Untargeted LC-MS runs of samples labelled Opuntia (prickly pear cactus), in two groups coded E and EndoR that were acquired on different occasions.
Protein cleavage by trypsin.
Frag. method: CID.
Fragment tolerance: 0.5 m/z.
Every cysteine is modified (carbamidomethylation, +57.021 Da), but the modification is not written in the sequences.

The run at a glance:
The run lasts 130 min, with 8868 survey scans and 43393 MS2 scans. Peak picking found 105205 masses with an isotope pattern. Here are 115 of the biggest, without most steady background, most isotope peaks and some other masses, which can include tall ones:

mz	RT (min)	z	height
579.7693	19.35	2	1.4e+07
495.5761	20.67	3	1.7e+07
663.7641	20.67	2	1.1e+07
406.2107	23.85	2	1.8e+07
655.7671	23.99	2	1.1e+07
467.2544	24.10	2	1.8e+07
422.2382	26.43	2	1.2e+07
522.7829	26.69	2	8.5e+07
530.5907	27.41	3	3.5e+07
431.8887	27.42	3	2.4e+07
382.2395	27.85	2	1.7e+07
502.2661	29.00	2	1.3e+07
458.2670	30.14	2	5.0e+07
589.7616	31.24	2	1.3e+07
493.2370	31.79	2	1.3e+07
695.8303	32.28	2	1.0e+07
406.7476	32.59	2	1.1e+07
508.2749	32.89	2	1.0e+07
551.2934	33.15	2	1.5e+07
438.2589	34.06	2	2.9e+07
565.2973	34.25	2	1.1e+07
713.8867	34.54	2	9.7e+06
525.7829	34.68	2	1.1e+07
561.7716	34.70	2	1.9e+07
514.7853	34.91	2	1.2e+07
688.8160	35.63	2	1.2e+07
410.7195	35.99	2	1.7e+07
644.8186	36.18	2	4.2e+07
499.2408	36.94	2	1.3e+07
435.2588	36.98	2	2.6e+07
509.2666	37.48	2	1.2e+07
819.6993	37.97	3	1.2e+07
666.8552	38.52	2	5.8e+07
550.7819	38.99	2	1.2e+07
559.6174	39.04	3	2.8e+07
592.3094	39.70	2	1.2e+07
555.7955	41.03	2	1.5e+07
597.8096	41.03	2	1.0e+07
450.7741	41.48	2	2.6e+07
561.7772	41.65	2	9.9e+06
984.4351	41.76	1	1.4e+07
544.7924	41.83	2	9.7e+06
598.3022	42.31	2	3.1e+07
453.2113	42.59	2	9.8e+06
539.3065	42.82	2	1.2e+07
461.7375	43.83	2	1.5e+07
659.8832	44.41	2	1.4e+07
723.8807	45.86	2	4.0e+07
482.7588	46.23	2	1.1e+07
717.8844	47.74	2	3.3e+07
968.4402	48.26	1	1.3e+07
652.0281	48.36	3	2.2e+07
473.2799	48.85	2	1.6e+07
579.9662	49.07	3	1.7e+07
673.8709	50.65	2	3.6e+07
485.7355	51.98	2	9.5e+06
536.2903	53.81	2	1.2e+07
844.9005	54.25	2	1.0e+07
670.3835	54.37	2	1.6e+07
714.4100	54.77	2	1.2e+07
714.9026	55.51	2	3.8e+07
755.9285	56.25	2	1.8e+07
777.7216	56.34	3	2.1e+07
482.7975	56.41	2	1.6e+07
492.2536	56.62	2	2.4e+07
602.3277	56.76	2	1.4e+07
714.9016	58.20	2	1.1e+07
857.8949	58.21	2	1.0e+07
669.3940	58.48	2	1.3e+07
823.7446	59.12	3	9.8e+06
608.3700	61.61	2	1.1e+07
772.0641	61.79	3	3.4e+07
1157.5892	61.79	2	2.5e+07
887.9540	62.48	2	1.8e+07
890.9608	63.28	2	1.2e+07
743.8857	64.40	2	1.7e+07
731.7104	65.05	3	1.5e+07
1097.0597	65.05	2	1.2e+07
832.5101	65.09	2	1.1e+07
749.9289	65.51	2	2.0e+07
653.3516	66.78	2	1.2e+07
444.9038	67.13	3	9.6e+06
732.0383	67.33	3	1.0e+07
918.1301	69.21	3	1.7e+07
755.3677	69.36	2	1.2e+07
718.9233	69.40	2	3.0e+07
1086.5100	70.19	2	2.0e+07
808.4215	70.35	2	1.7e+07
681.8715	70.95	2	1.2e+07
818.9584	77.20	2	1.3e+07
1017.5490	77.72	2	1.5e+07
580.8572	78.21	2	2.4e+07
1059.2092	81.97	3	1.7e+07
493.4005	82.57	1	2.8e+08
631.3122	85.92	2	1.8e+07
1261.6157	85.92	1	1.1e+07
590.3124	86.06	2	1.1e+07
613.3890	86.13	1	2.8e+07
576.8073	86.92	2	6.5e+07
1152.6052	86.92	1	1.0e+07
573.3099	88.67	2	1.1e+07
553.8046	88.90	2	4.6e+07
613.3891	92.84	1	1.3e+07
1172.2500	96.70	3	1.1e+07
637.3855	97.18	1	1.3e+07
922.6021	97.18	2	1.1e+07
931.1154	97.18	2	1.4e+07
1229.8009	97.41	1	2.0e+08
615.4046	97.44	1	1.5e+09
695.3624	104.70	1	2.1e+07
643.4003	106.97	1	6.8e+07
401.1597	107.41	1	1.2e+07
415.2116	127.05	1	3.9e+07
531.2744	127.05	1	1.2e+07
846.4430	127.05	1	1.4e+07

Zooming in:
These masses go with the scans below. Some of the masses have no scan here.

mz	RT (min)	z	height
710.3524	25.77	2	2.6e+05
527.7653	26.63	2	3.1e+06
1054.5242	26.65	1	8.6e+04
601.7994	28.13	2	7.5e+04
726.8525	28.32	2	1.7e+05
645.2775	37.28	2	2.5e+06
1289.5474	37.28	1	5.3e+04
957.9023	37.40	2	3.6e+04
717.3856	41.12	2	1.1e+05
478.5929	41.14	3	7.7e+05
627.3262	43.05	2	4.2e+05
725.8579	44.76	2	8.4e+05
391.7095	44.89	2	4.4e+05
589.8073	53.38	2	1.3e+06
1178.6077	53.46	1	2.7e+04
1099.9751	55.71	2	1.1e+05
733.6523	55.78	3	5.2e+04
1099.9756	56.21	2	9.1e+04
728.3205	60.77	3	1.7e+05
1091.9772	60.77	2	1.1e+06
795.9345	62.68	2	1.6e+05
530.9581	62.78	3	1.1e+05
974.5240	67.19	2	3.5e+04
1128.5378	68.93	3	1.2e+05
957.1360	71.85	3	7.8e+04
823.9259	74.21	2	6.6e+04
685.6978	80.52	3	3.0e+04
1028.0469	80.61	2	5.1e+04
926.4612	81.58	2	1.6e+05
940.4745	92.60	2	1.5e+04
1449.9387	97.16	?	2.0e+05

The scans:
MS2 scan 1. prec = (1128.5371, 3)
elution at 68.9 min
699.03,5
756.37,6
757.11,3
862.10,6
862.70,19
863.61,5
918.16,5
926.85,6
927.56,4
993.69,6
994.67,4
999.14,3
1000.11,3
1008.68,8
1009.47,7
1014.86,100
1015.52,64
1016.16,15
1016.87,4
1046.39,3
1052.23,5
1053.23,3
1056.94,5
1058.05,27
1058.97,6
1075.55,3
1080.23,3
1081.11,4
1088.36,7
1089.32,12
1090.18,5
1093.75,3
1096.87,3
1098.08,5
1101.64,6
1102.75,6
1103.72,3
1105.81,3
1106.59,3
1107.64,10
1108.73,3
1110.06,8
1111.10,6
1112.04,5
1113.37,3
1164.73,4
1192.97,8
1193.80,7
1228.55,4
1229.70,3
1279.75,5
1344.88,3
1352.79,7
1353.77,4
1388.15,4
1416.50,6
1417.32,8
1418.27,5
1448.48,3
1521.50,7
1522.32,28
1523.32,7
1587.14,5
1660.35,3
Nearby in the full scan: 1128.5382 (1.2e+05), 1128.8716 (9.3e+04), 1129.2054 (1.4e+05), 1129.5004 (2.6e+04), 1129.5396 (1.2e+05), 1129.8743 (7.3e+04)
Interpreted peaks:
1014.86 y28(3+)
1058.05 y29(3+)
862.70 y15(2+)
1352.79 y24(2+)
1164.73 y20(2+)
1388.15 y25(2+)
1228.55 y22(2+)
Ranking:
- VLEPLGAM[Oxidation]TAGSQFLEPDGM[Oxidation]FPNHIPNPEDK | 90%

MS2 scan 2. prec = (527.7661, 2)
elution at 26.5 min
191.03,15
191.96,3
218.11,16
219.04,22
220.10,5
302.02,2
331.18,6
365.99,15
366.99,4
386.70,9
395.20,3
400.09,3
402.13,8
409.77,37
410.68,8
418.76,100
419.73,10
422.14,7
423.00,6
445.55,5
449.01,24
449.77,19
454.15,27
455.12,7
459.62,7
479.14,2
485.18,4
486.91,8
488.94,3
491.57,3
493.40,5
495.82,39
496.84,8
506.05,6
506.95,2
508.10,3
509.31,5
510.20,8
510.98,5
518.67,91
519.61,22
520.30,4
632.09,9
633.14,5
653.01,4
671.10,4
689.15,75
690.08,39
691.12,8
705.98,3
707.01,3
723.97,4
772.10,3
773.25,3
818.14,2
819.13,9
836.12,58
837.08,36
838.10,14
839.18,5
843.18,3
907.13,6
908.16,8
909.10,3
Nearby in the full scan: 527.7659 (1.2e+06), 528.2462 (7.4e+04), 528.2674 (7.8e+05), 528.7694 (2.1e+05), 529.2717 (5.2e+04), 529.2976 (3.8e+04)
Interpreted peaks:
418.76 y8(2+)
518.67 prec-H2O(2+)
689.15 y7
836.12 y8
690.08 y7+i
409.77 y8-H2O(2+)
837.08 y8+i
454.15 y9(2+)
219.04 b2
218.11 y2
191.03 a2
365.99 b3
632.09 y6
819.13 b8-H2O or y8-NH3
402.13 y4
908.16 b9
907.13 y9
506.05 b5-H2O
331.18 y3
633.14 y6+i
653.01 b6
671.10 y7-H2O
366.99 b3+i
909.10 b9+i
506.95 b5-H2O+i
818.14 y8-H2O
Ranking:
- FAM[Oxidation]GTEAIAK | 99%

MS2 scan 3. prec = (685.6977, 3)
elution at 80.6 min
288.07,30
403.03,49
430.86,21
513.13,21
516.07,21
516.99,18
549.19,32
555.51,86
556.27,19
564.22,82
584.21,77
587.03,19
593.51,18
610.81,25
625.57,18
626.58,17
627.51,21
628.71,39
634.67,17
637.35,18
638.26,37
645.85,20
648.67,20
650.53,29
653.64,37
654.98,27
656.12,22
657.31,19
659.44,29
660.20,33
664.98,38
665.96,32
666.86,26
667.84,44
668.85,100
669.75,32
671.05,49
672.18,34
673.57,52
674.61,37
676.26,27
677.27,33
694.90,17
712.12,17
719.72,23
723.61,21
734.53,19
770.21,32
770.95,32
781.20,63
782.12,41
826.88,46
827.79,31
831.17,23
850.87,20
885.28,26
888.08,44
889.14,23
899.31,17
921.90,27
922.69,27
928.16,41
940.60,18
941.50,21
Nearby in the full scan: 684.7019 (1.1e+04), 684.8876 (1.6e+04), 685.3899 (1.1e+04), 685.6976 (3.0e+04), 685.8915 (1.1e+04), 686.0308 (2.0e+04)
Interpreted peaks:
564.22 y11(2+)
584.21 b12(2+)
781.20 b8
403.03 y3
826.88 b17(2+)
888.08 y8
782.12 b8+i
928.16 b9
638.26 y12(2+)
770.21 b16(2+)
549.19 b11(2+)
288.07 y2
889.14 y8+i
831.17 y7
516.07 y4
513.13 b10(2+)
587.03 y5
Ranking:
- SPEGIAIIFPAAGDEAIDLR | 99%

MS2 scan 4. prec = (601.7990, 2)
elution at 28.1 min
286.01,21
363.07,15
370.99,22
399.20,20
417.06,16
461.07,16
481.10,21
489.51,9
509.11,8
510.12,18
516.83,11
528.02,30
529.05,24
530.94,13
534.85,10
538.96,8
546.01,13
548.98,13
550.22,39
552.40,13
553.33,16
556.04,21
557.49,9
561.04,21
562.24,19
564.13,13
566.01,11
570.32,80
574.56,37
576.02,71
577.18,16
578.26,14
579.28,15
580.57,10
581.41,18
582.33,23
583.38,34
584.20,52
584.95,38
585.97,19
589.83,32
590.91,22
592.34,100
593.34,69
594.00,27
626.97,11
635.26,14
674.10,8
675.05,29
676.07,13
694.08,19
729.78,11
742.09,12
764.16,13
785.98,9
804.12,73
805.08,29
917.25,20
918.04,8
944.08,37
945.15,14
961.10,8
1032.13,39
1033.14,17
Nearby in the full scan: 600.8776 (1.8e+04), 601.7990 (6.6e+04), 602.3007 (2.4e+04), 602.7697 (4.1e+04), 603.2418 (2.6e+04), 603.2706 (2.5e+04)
Interpreted peaks:
592.34 prec-H2O(2+)
804.12 y7
576.02 y5
1032.13 y9
528.02 b5
675.05 y6
805.08 y7+i
370.99 a4
286.01 b3
399.20 b4
917.25 y8
510.12 b5-H2O
1033.14 y9+i
577.18 y5+i
461.07 y4
676.07 y6+i
742.09 b7
516.83 y9(2+)
626.97 b6
Ranking:
- VADIEVDGQEK | 99%

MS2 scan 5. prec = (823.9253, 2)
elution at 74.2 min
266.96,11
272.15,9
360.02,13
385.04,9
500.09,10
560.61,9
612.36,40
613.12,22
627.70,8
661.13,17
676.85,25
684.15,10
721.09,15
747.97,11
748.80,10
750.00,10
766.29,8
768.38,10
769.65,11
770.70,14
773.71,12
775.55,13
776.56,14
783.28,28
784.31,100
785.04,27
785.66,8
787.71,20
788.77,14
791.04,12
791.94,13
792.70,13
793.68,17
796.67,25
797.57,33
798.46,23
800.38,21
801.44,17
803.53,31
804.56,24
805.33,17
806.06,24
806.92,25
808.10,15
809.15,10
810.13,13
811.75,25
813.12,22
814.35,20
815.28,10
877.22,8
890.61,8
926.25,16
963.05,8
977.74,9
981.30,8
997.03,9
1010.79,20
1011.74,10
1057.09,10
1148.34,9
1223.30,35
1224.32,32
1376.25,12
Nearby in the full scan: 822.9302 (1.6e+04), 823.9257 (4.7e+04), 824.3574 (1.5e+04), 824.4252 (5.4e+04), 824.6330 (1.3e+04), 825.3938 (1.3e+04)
Interpreted peaks:
612.36 y11(2+)
1223.30 y11
1224.32 y11+i
676.85 y12(2+)
813.12 y7
926.25 y8
721.09 b6
266.96 a2
500.09 y4
684.15 y6
385.04 y3
272.15 y2
963.05 b8
Ranking:
- FFEPAEIEALDIPR | 99%

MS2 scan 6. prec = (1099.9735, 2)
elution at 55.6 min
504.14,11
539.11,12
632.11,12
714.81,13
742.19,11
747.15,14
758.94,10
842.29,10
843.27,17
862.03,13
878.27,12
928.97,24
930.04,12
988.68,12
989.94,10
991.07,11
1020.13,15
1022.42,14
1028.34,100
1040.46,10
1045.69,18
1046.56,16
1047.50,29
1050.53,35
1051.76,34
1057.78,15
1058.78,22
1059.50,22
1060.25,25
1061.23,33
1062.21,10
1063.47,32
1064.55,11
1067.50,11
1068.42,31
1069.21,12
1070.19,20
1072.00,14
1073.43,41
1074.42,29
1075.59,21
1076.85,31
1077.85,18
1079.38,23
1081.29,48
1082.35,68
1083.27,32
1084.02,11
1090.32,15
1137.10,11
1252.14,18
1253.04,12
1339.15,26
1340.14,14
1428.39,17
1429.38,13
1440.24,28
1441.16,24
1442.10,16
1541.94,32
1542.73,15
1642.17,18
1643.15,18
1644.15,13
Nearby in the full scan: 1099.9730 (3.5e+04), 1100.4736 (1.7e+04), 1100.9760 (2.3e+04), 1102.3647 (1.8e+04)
Interpreted peaks:
1440.24 y13
1339.15 y12
1441.16 y13+i
928.97 b8-H2O or y16(2+)
1252.14 y11
1643.15 y14+i
1642.17 y14
843.27 b7-NH3
747.15 y7
1340.14 y12+i
862.03 y8
1253.04 y11+i
878.27 y15(2+)
632.11 y6
539.11 b5-H2O
504.14 y4
742.19 b6-NH3
1137.10 y10
989.94 y9
758.94 b6
Ranking:
- DNLTLW[Oxidation]TSDM[Oxidation]QDDGADEIK | 90%

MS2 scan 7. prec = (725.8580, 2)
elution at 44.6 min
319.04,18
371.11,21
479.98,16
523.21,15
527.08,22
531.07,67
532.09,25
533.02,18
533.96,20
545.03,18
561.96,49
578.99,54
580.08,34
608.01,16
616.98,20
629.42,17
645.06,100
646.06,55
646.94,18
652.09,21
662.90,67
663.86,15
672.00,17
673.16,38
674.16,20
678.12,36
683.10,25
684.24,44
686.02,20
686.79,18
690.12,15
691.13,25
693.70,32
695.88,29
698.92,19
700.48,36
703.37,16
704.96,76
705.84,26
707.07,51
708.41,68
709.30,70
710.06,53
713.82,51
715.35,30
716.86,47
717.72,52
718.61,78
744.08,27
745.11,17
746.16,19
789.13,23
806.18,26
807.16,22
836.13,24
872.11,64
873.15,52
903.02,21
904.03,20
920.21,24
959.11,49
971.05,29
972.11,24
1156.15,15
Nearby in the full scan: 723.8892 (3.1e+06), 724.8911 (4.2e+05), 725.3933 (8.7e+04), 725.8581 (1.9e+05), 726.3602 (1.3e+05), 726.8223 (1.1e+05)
Interpreted peaks:
645.06 y6
531.07 y5
872.11 y8
646.06 y6+i
578.99 b5
707.07 b6
561.96 b5-NH3
716.86 prec-H2O(2+)
971.05 y9
744.08 y7
806.18 b7
532.09 y5+i
920.21 b8
789.13 b7-NH3
652.09 y12(2+)
319.04 y3
745.11 y7+i
479.98 b4
690.12 b6-NH3
1156.15 y11
Ranking:
- FFGQVQVNPDGSR | 99%

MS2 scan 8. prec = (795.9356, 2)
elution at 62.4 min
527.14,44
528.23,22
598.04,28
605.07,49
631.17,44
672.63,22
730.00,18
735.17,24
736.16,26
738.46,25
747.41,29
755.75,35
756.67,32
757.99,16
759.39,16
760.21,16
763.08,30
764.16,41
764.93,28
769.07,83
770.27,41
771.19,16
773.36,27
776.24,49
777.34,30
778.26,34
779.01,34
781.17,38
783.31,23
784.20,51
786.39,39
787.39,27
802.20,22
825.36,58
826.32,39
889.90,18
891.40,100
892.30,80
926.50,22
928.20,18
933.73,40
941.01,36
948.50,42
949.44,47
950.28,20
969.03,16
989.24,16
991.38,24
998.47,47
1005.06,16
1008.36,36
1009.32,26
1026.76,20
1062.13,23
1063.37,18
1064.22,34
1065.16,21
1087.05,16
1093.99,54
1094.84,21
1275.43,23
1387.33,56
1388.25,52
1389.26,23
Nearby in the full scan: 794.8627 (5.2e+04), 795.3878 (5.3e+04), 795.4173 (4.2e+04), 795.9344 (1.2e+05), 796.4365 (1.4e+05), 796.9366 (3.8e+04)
Interpreted peaks:
949.44 y9
527.14 y5
1064.22 b11
598.04 y6
802.20 y8
1065.16 b11+i
950.28 y9+i
Ranking:
- SALASVIM[Oxidation]GM[Oxidation]APILGK | 90%

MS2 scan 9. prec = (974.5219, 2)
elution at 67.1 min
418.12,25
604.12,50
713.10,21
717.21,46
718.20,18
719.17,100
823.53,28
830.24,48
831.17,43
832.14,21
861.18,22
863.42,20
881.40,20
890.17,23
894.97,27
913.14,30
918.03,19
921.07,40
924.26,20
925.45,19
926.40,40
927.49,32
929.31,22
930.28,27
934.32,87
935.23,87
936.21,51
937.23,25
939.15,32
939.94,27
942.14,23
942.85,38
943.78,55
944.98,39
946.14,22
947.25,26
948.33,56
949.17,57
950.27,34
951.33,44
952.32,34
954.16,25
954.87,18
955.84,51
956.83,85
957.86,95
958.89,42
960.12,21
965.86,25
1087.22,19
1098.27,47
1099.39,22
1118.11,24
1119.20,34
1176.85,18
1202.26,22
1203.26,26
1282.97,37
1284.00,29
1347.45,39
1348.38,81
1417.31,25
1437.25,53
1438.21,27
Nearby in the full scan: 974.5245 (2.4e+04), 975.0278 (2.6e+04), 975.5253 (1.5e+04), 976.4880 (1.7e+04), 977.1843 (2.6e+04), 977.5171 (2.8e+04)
Interpreted peaks:
604.12 y5
830.24 y7
717.21 y6
418.12 y4
1202.26 y11
929.31 y8
861.18 b9
Ranking:
- STIASASQDGTVIIWTVAK | 90%

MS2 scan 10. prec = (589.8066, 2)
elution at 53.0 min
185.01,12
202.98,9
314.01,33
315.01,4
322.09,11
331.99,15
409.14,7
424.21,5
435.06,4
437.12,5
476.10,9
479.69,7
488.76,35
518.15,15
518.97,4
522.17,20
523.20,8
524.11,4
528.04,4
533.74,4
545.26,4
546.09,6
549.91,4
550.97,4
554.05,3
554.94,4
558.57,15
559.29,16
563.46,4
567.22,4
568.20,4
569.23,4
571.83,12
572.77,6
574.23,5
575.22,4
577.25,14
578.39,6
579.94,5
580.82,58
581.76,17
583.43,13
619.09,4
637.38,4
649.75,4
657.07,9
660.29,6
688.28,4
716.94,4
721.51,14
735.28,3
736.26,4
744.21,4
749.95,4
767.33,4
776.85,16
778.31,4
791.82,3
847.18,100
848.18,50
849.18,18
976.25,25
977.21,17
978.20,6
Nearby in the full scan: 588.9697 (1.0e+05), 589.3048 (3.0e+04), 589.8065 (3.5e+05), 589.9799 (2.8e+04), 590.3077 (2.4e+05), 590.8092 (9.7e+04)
Interpreted peaks:
847.18 y7
580.82 prec-H2O(2+)
848.18 y7+i
488.76 y8(2+)
314.01 b3-H2O
976.25 y8
522.17 y4
977.21 y8+i
331.99 b3
185.01 b2-H2O
322.09 y2
202.98 b2
657.07 b6
523.20 y4+i
424.21 y7(2+)
744.21 b7
435.06 y3
Ranking:
- TTEPDISIFR | 98%

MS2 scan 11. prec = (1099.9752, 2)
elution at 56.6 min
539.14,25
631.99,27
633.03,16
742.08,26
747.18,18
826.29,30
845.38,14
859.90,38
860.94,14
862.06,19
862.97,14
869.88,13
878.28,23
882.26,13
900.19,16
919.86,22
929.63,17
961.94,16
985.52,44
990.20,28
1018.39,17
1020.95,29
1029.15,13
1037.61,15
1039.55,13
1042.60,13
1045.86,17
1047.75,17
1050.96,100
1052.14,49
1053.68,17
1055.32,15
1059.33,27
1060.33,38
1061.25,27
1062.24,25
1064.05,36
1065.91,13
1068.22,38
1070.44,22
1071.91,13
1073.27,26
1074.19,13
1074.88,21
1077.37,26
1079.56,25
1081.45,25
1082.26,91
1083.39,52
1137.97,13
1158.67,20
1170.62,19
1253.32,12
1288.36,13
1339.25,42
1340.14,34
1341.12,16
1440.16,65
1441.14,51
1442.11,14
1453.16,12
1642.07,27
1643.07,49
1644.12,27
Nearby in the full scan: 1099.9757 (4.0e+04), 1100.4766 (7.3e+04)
The same precursor as scan 6. The peaks in common include that scan's y6, y7, y8, y9, y12, y13 and y15(2+).
Interpreted peaks:
1440.16 y13
1441.14 y13+i
985.52 y17(2+)
1339.25 y12
1340.14 y12+i
990.20 y9
631.99 y6
742.08 b6-NH3
539.14 b5-H2O
878.28 y15(2+)
862.06 y8
747.18 y7
862.97 y8+i
Ranking:
- DNLTLW[Oxidation]TSDM[Oxidation]QDDGADEIK | 90%

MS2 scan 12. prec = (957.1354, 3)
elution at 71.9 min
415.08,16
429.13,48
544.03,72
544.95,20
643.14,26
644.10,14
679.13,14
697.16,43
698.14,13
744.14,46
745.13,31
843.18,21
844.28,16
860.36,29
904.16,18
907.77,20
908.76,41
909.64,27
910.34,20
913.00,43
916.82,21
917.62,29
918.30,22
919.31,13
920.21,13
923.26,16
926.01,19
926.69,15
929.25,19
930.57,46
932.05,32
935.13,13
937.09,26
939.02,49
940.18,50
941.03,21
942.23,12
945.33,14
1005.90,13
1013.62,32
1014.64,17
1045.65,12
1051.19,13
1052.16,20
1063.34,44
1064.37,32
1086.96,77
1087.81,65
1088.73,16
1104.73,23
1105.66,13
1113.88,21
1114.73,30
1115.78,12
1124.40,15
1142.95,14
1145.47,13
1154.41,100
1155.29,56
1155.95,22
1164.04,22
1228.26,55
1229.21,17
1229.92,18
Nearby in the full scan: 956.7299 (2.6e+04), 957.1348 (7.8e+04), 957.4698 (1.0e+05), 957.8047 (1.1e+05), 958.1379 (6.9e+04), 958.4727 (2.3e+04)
Interpreted peaks:
1154.41 b22-H2O(2+)
1086.96 y21(2+)
544.03 y6
1228.26 y24(2+)
429.13 y5
744.14 y8
1063.34 y11
697.16 b7
1064.37 y11+i
1013.62 b19(2+)
932.05 b18(2+)
860.36 b16(2+)
643.14 y7
1113.88 b21(2+)
843.18 y9
910.34 a10 or y17(2+)
544.95 y6+i
923.26 b18-H2O(2+)
415.08 b4
644.10 y7+i
679.13 b7-H2O
1051.19 b11
698.14 b7+i
Ranking:
- ITSLPGQPSGIDFDQYSGYVTVDPGAGK | 90%

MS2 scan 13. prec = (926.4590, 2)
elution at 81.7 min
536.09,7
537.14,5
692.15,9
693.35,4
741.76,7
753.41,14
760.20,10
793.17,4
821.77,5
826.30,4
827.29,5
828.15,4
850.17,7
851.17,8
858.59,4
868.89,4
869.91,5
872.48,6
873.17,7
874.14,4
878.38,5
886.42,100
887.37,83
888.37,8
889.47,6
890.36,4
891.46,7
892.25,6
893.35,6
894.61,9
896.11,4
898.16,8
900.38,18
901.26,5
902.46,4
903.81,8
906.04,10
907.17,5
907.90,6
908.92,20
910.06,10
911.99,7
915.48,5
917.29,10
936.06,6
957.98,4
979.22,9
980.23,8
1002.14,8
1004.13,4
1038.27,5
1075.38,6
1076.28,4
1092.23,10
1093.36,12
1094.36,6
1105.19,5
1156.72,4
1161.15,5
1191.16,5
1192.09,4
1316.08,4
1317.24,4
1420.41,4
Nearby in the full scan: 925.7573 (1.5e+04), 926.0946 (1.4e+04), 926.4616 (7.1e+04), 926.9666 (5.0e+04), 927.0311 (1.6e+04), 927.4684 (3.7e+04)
Interpreted peaks:
760.20 b7
1092.23 y10
917.29 prec-H2O(2+)
692.15 y6
979.22 y9
536.09 y4
873.17 b8
850.17 y8
1075.38 y10-NH3
874.14 b8+i
793.17 y7
1076.28 y10-NH3+i
Ranking:
- DM[Oxidation]GIDLVIEGTGVFVDR | 25%

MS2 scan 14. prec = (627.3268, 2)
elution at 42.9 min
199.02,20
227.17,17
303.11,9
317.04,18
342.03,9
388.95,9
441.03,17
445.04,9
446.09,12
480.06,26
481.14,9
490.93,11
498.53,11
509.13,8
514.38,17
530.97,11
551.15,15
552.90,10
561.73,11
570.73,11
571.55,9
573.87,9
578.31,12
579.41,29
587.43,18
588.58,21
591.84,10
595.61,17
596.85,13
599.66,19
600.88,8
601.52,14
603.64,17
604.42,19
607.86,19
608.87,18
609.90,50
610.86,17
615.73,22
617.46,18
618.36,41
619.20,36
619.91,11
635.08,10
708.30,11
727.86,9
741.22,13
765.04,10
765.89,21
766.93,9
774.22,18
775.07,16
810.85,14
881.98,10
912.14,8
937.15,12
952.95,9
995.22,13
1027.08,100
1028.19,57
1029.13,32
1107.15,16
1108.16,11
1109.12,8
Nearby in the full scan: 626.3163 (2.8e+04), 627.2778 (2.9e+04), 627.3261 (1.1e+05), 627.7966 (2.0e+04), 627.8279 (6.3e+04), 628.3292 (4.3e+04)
Interpreted peaks:
1027.08 y9
1028.19 y9+i
618.36 prec-H2O(2+)
480.06 y4
199.02 a2
317.04 y3
774.22 b7
514.38 y9(2+)
227.17 b2
551.15 y5
937.15 b8
570.73 y10(2+)
481.14 y4+i
342.03 b3
912.14 y8
Ranking:
- LIDDM[Oxidation]VAYAVK | 99%

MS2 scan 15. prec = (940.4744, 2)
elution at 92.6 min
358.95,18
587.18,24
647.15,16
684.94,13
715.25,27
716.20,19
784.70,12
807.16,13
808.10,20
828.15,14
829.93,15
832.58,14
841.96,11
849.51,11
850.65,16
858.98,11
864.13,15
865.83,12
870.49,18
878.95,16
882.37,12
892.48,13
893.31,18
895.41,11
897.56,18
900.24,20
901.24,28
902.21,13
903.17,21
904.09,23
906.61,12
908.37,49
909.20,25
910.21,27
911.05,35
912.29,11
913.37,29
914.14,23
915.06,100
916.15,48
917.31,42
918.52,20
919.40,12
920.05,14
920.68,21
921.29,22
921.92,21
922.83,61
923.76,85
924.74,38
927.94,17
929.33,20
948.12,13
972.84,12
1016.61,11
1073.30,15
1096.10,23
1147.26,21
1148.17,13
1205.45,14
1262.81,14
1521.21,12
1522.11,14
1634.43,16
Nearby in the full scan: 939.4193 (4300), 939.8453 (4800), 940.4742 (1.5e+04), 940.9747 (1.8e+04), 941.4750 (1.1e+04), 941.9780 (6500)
Interpreted peaks:
915.06 y8
916.15 y8+i
715.25 y6
587.18 y5
1147.26 b10-H2O
358.95 a3 or y3
647.15 b5
1073.30 y10
828.15 y7
807.16 b6
1148.17 b10-H2O+i
Ranking:
- [Gln->pyro-Glu]-QQFFLCSASLQDIIAR | 99%

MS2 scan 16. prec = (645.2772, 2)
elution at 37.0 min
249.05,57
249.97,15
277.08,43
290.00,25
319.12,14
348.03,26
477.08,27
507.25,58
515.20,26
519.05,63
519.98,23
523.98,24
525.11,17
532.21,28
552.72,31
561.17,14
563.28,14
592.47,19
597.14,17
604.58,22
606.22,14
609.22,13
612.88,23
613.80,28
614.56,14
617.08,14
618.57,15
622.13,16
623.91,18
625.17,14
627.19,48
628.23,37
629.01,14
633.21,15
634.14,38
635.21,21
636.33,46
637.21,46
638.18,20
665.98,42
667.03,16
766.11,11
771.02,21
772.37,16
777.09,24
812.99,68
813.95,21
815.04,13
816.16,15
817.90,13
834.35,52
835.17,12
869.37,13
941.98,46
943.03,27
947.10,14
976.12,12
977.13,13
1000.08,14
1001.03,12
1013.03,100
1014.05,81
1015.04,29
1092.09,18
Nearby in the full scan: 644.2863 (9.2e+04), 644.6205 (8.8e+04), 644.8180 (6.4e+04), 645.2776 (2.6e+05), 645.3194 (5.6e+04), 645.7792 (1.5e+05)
Interpreted peaks:
1013.03 y9
1014.05 y9+i
812.99 y7
519.05 y5
507.25 y9(2+)
249.05 a2
941.98 y8
636.33 prec-H2O(2+)
277.08 b2
665.98 y6
943.03 y8+i
477.08 b4
348.03 b3
290.00 y2
519.98 y5+i
813.95 y7+i
771.02 b6
667.03 y6+i
1000.08 b9
606.22 b5-H2O
Ranking:
- YLAEFM[Oxidation]GGDDR | 99%

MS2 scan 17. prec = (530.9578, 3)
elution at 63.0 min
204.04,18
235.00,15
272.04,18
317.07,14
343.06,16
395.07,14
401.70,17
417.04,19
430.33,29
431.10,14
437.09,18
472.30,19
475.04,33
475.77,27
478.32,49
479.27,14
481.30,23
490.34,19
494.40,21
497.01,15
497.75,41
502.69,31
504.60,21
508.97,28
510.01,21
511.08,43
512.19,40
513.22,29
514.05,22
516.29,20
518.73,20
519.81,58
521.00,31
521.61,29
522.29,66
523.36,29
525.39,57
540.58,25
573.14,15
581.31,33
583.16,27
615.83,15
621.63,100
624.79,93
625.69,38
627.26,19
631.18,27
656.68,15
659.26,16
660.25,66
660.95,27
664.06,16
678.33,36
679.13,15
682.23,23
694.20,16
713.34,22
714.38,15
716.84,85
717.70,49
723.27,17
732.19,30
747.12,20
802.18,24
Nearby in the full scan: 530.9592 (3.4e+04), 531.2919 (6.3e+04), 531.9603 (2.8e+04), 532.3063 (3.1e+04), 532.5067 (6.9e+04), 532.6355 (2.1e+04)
Interpreted peaks:
624.79 y12(2+)
716.84 y14(2+)
660.25 y13(2+)
475.04 y9(2+)
581.31 y11(2+) or b12(2+)
430.33 y4 or b5
204.04 y2
272.04 b3
401.70 y8(2+)
343.06 b4
317.07 y3
Ranking:
- SALASVIM[Oxidation]GM[Oxidation]APILGK | 99%

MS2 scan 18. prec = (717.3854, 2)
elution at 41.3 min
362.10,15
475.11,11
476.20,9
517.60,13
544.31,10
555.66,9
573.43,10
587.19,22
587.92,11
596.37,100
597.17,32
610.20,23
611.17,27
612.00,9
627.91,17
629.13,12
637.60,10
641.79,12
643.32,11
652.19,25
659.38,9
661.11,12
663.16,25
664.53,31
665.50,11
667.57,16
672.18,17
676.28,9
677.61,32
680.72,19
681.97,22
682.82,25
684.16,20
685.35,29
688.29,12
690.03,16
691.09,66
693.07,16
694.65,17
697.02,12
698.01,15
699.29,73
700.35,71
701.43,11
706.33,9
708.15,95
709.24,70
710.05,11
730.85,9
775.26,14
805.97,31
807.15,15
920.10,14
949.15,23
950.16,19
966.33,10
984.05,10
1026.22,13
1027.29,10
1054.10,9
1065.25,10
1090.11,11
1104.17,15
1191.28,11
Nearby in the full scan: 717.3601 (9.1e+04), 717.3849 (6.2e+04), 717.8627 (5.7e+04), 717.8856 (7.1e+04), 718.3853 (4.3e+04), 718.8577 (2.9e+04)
Interpreted peaks:
596.37 y10(2+)
708.15 prec-H2O(2+)
661.11 y11(2+)
573.43 y5
Ranking:
- IENKNDFELALK | 85%

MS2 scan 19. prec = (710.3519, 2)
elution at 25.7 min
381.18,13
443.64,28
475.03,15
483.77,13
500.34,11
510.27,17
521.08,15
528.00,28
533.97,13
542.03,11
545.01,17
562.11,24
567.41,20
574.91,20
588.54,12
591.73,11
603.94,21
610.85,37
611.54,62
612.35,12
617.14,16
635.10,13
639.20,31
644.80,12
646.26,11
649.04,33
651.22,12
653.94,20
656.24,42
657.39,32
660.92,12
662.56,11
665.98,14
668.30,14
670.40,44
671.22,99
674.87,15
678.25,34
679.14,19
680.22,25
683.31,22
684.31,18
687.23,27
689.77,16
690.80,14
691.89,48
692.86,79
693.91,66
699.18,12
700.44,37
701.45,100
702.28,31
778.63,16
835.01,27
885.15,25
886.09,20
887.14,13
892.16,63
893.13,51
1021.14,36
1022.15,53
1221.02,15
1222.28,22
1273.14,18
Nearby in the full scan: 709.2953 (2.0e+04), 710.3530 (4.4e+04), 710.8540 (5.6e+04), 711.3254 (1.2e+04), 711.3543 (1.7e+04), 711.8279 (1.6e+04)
Interpreted peaks:
701.45 prec-H2O(2+)
892.16 y9
611.54 y12(2+)
1021.14 y10
649.04 y6
528.00 b5
835.01 y8
562.11 y5
545.01 y5-NH3
475.03 y4
Ranking:
- VVSIEGGESSEQAK | 99%

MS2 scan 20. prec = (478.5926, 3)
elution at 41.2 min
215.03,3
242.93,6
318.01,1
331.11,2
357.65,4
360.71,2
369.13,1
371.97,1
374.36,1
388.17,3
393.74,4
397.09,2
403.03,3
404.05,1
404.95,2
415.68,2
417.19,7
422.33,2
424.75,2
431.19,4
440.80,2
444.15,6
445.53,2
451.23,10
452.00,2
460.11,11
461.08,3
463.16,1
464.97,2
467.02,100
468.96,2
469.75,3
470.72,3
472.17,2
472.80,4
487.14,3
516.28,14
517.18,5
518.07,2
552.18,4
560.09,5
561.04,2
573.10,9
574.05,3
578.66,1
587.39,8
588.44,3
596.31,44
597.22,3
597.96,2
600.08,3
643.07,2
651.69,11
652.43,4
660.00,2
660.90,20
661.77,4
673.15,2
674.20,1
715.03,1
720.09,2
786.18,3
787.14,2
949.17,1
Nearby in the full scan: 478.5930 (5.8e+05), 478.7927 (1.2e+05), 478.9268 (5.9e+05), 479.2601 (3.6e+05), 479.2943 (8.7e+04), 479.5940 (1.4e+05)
The same neutral mass as scan 18, at another charge and at about the same time. Recurring here: scan 18's y5, y10(2+) and y11(2+).
Interpreted peaks:
467.02 b4-H2O
596.31 y10(2+)
660.90 y11(2+)
651.69 y11-H2O(2+)
573.10 y5
444.15 y4
552.18 b9(2+)
431.19 b7(2+)
357.65 b6(2+)
215.03 a2
574.05 y5+i
Ranking:
- IENKNDFELALK | 99%

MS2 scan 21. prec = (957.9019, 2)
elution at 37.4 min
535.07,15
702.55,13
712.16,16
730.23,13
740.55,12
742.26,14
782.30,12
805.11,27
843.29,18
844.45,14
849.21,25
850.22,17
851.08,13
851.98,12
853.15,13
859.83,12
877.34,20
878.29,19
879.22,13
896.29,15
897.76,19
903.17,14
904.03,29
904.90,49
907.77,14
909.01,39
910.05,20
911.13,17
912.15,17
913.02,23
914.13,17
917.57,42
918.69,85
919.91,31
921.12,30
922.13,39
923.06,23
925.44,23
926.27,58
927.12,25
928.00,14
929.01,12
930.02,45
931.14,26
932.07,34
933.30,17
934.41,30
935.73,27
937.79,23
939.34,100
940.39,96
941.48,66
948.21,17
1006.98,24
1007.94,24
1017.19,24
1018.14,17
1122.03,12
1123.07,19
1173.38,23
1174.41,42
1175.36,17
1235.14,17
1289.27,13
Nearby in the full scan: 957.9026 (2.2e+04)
Interpreted peaks:
849.21 y7
1006.98 y9
850.22 y7+i
1235.14 y11
535.07 y4
1122.03 y10
Ranking:
- FGEQAM[Oxidation]LDSANEAEACR | 90%

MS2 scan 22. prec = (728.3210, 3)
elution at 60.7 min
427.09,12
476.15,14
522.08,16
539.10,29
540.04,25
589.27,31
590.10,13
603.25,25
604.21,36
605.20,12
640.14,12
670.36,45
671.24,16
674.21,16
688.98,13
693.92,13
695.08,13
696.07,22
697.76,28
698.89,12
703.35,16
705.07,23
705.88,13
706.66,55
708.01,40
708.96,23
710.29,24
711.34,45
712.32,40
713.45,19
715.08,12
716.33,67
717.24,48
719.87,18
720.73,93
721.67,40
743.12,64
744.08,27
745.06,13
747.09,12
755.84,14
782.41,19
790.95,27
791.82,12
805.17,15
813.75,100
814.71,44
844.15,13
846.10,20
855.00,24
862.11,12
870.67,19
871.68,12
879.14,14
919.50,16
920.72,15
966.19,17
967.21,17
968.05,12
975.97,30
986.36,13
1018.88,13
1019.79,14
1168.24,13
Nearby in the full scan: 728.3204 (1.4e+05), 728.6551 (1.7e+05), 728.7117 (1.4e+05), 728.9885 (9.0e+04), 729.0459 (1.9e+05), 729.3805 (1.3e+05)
Interpreted peaks:
813.75 y14(2+)
720.73 y13(2+)
743.12 b6
670.36 y12(2+)
744.08 b6+i
870.67 y15(2+)
1018.88 b18(2+)
Ranking:
- DNLTLWTSDM[Oxidation]QDDGADEIK | 85%

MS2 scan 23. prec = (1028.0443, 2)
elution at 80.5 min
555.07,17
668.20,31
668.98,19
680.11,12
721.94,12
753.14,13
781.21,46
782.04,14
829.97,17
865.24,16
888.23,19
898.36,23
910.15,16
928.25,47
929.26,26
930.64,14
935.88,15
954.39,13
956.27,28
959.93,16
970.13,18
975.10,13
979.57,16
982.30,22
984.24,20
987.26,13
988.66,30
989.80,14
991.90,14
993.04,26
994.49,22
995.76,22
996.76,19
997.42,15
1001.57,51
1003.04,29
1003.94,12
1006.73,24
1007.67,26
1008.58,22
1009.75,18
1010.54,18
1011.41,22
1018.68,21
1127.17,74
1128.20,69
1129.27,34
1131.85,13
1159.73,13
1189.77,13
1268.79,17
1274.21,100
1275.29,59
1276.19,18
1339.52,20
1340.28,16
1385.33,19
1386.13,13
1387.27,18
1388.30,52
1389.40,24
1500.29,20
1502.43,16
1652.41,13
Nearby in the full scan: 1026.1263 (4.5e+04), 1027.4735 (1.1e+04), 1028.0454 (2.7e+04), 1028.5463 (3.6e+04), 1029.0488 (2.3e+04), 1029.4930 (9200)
The same neutral mass as scan 3, in a different charge state and at about the same time. Shared peaks include that scan's b8, b9 and y8.
Interpreted peaks:
1274.21 y12
1127.17 y11
1275.29 y12+i
928.25 b9
781.21 b8
668.20 b7
929.26 b9+i
1018.68 prec-H2O(2+)
1339.52 b14
888.23 y8
555.07 b6
910.15 b9-H2O
935.88 y18(2+)
782.04 b8+i
753.14 a8
Ranking:
- SPEGIAIIFPAAGDEAIDLR | 99%

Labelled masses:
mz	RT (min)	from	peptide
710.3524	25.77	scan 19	VVSIEGGESSEQAK
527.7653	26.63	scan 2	FAM[Oxidation]GTEAIAK
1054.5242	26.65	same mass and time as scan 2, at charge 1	FAM[Oxidation]GTEAIAK
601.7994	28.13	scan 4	VADIEVDGQEK
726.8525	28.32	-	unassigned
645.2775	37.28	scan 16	YLAEFM[Oxidation]GGDDR
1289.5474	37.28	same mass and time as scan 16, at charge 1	YLAEFM[Oxidation]GGDDR
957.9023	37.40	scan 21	FGEQAM[Oxidation]LDSANEAEACR
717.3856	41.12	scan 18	IENKNDFELALK
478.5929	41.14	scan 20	IENKNDFELALK
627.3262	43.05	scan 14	LIDDM[Oxidation]VAYAVK
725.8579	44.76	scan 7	FFGQVQVNPDGSR
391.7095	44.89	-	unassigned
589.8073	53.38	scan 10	TTEPDISIFR
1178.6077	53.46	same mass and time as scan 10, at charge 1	TTEPDISIFR
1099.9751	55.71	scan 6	DNLTLW[Oxidation]TSDM[Oxidation]QDDGADEIK
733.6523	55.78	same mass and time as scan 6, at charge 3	DNLTLW[Oxidation]TSDM[Oxidation]QDDGADEIK
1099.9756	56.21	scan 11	DNLTLW[Oxidation]TSDM[Oxidation]QDDGADEIK
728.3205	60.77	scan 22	DNLTLWTSDM[Oxidation]QDDGADEIK
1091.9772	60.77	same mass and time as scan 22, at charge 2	DNLTLWTSDM[Oxidation]QDDGADEIK
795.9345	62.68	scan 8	SALASVIM[Oxidation]GM[Oxidation]APILGK
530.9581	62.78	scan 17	SALASVIM[Oxidation]GM[Oxidation]APILGK
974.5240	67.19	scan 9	STIASASQDGTVIIWTVAK
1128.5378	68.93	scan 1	VLEPLGAM[Oxidation]TAGSQFLEPDGM[Oxidation]FPNHIPNPEDK
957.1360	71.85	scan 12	ITSLPGQPSGIDFDQYSGYVTVDPGAGK
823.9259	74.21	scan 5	FFEPAEIEALDIPR
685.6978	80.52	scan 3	SPEGIAIIFPAAGDEAIDLR
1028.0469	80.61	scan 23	SPEGIAIIFPAAGDEAIDLR
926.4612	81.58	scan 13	DM[Oxidation]GIDLVIEGTGVFVDR (only a guess)
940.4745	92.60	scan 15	[Gln->pyro-Glu]-QQFFLCSASLQDIIAR
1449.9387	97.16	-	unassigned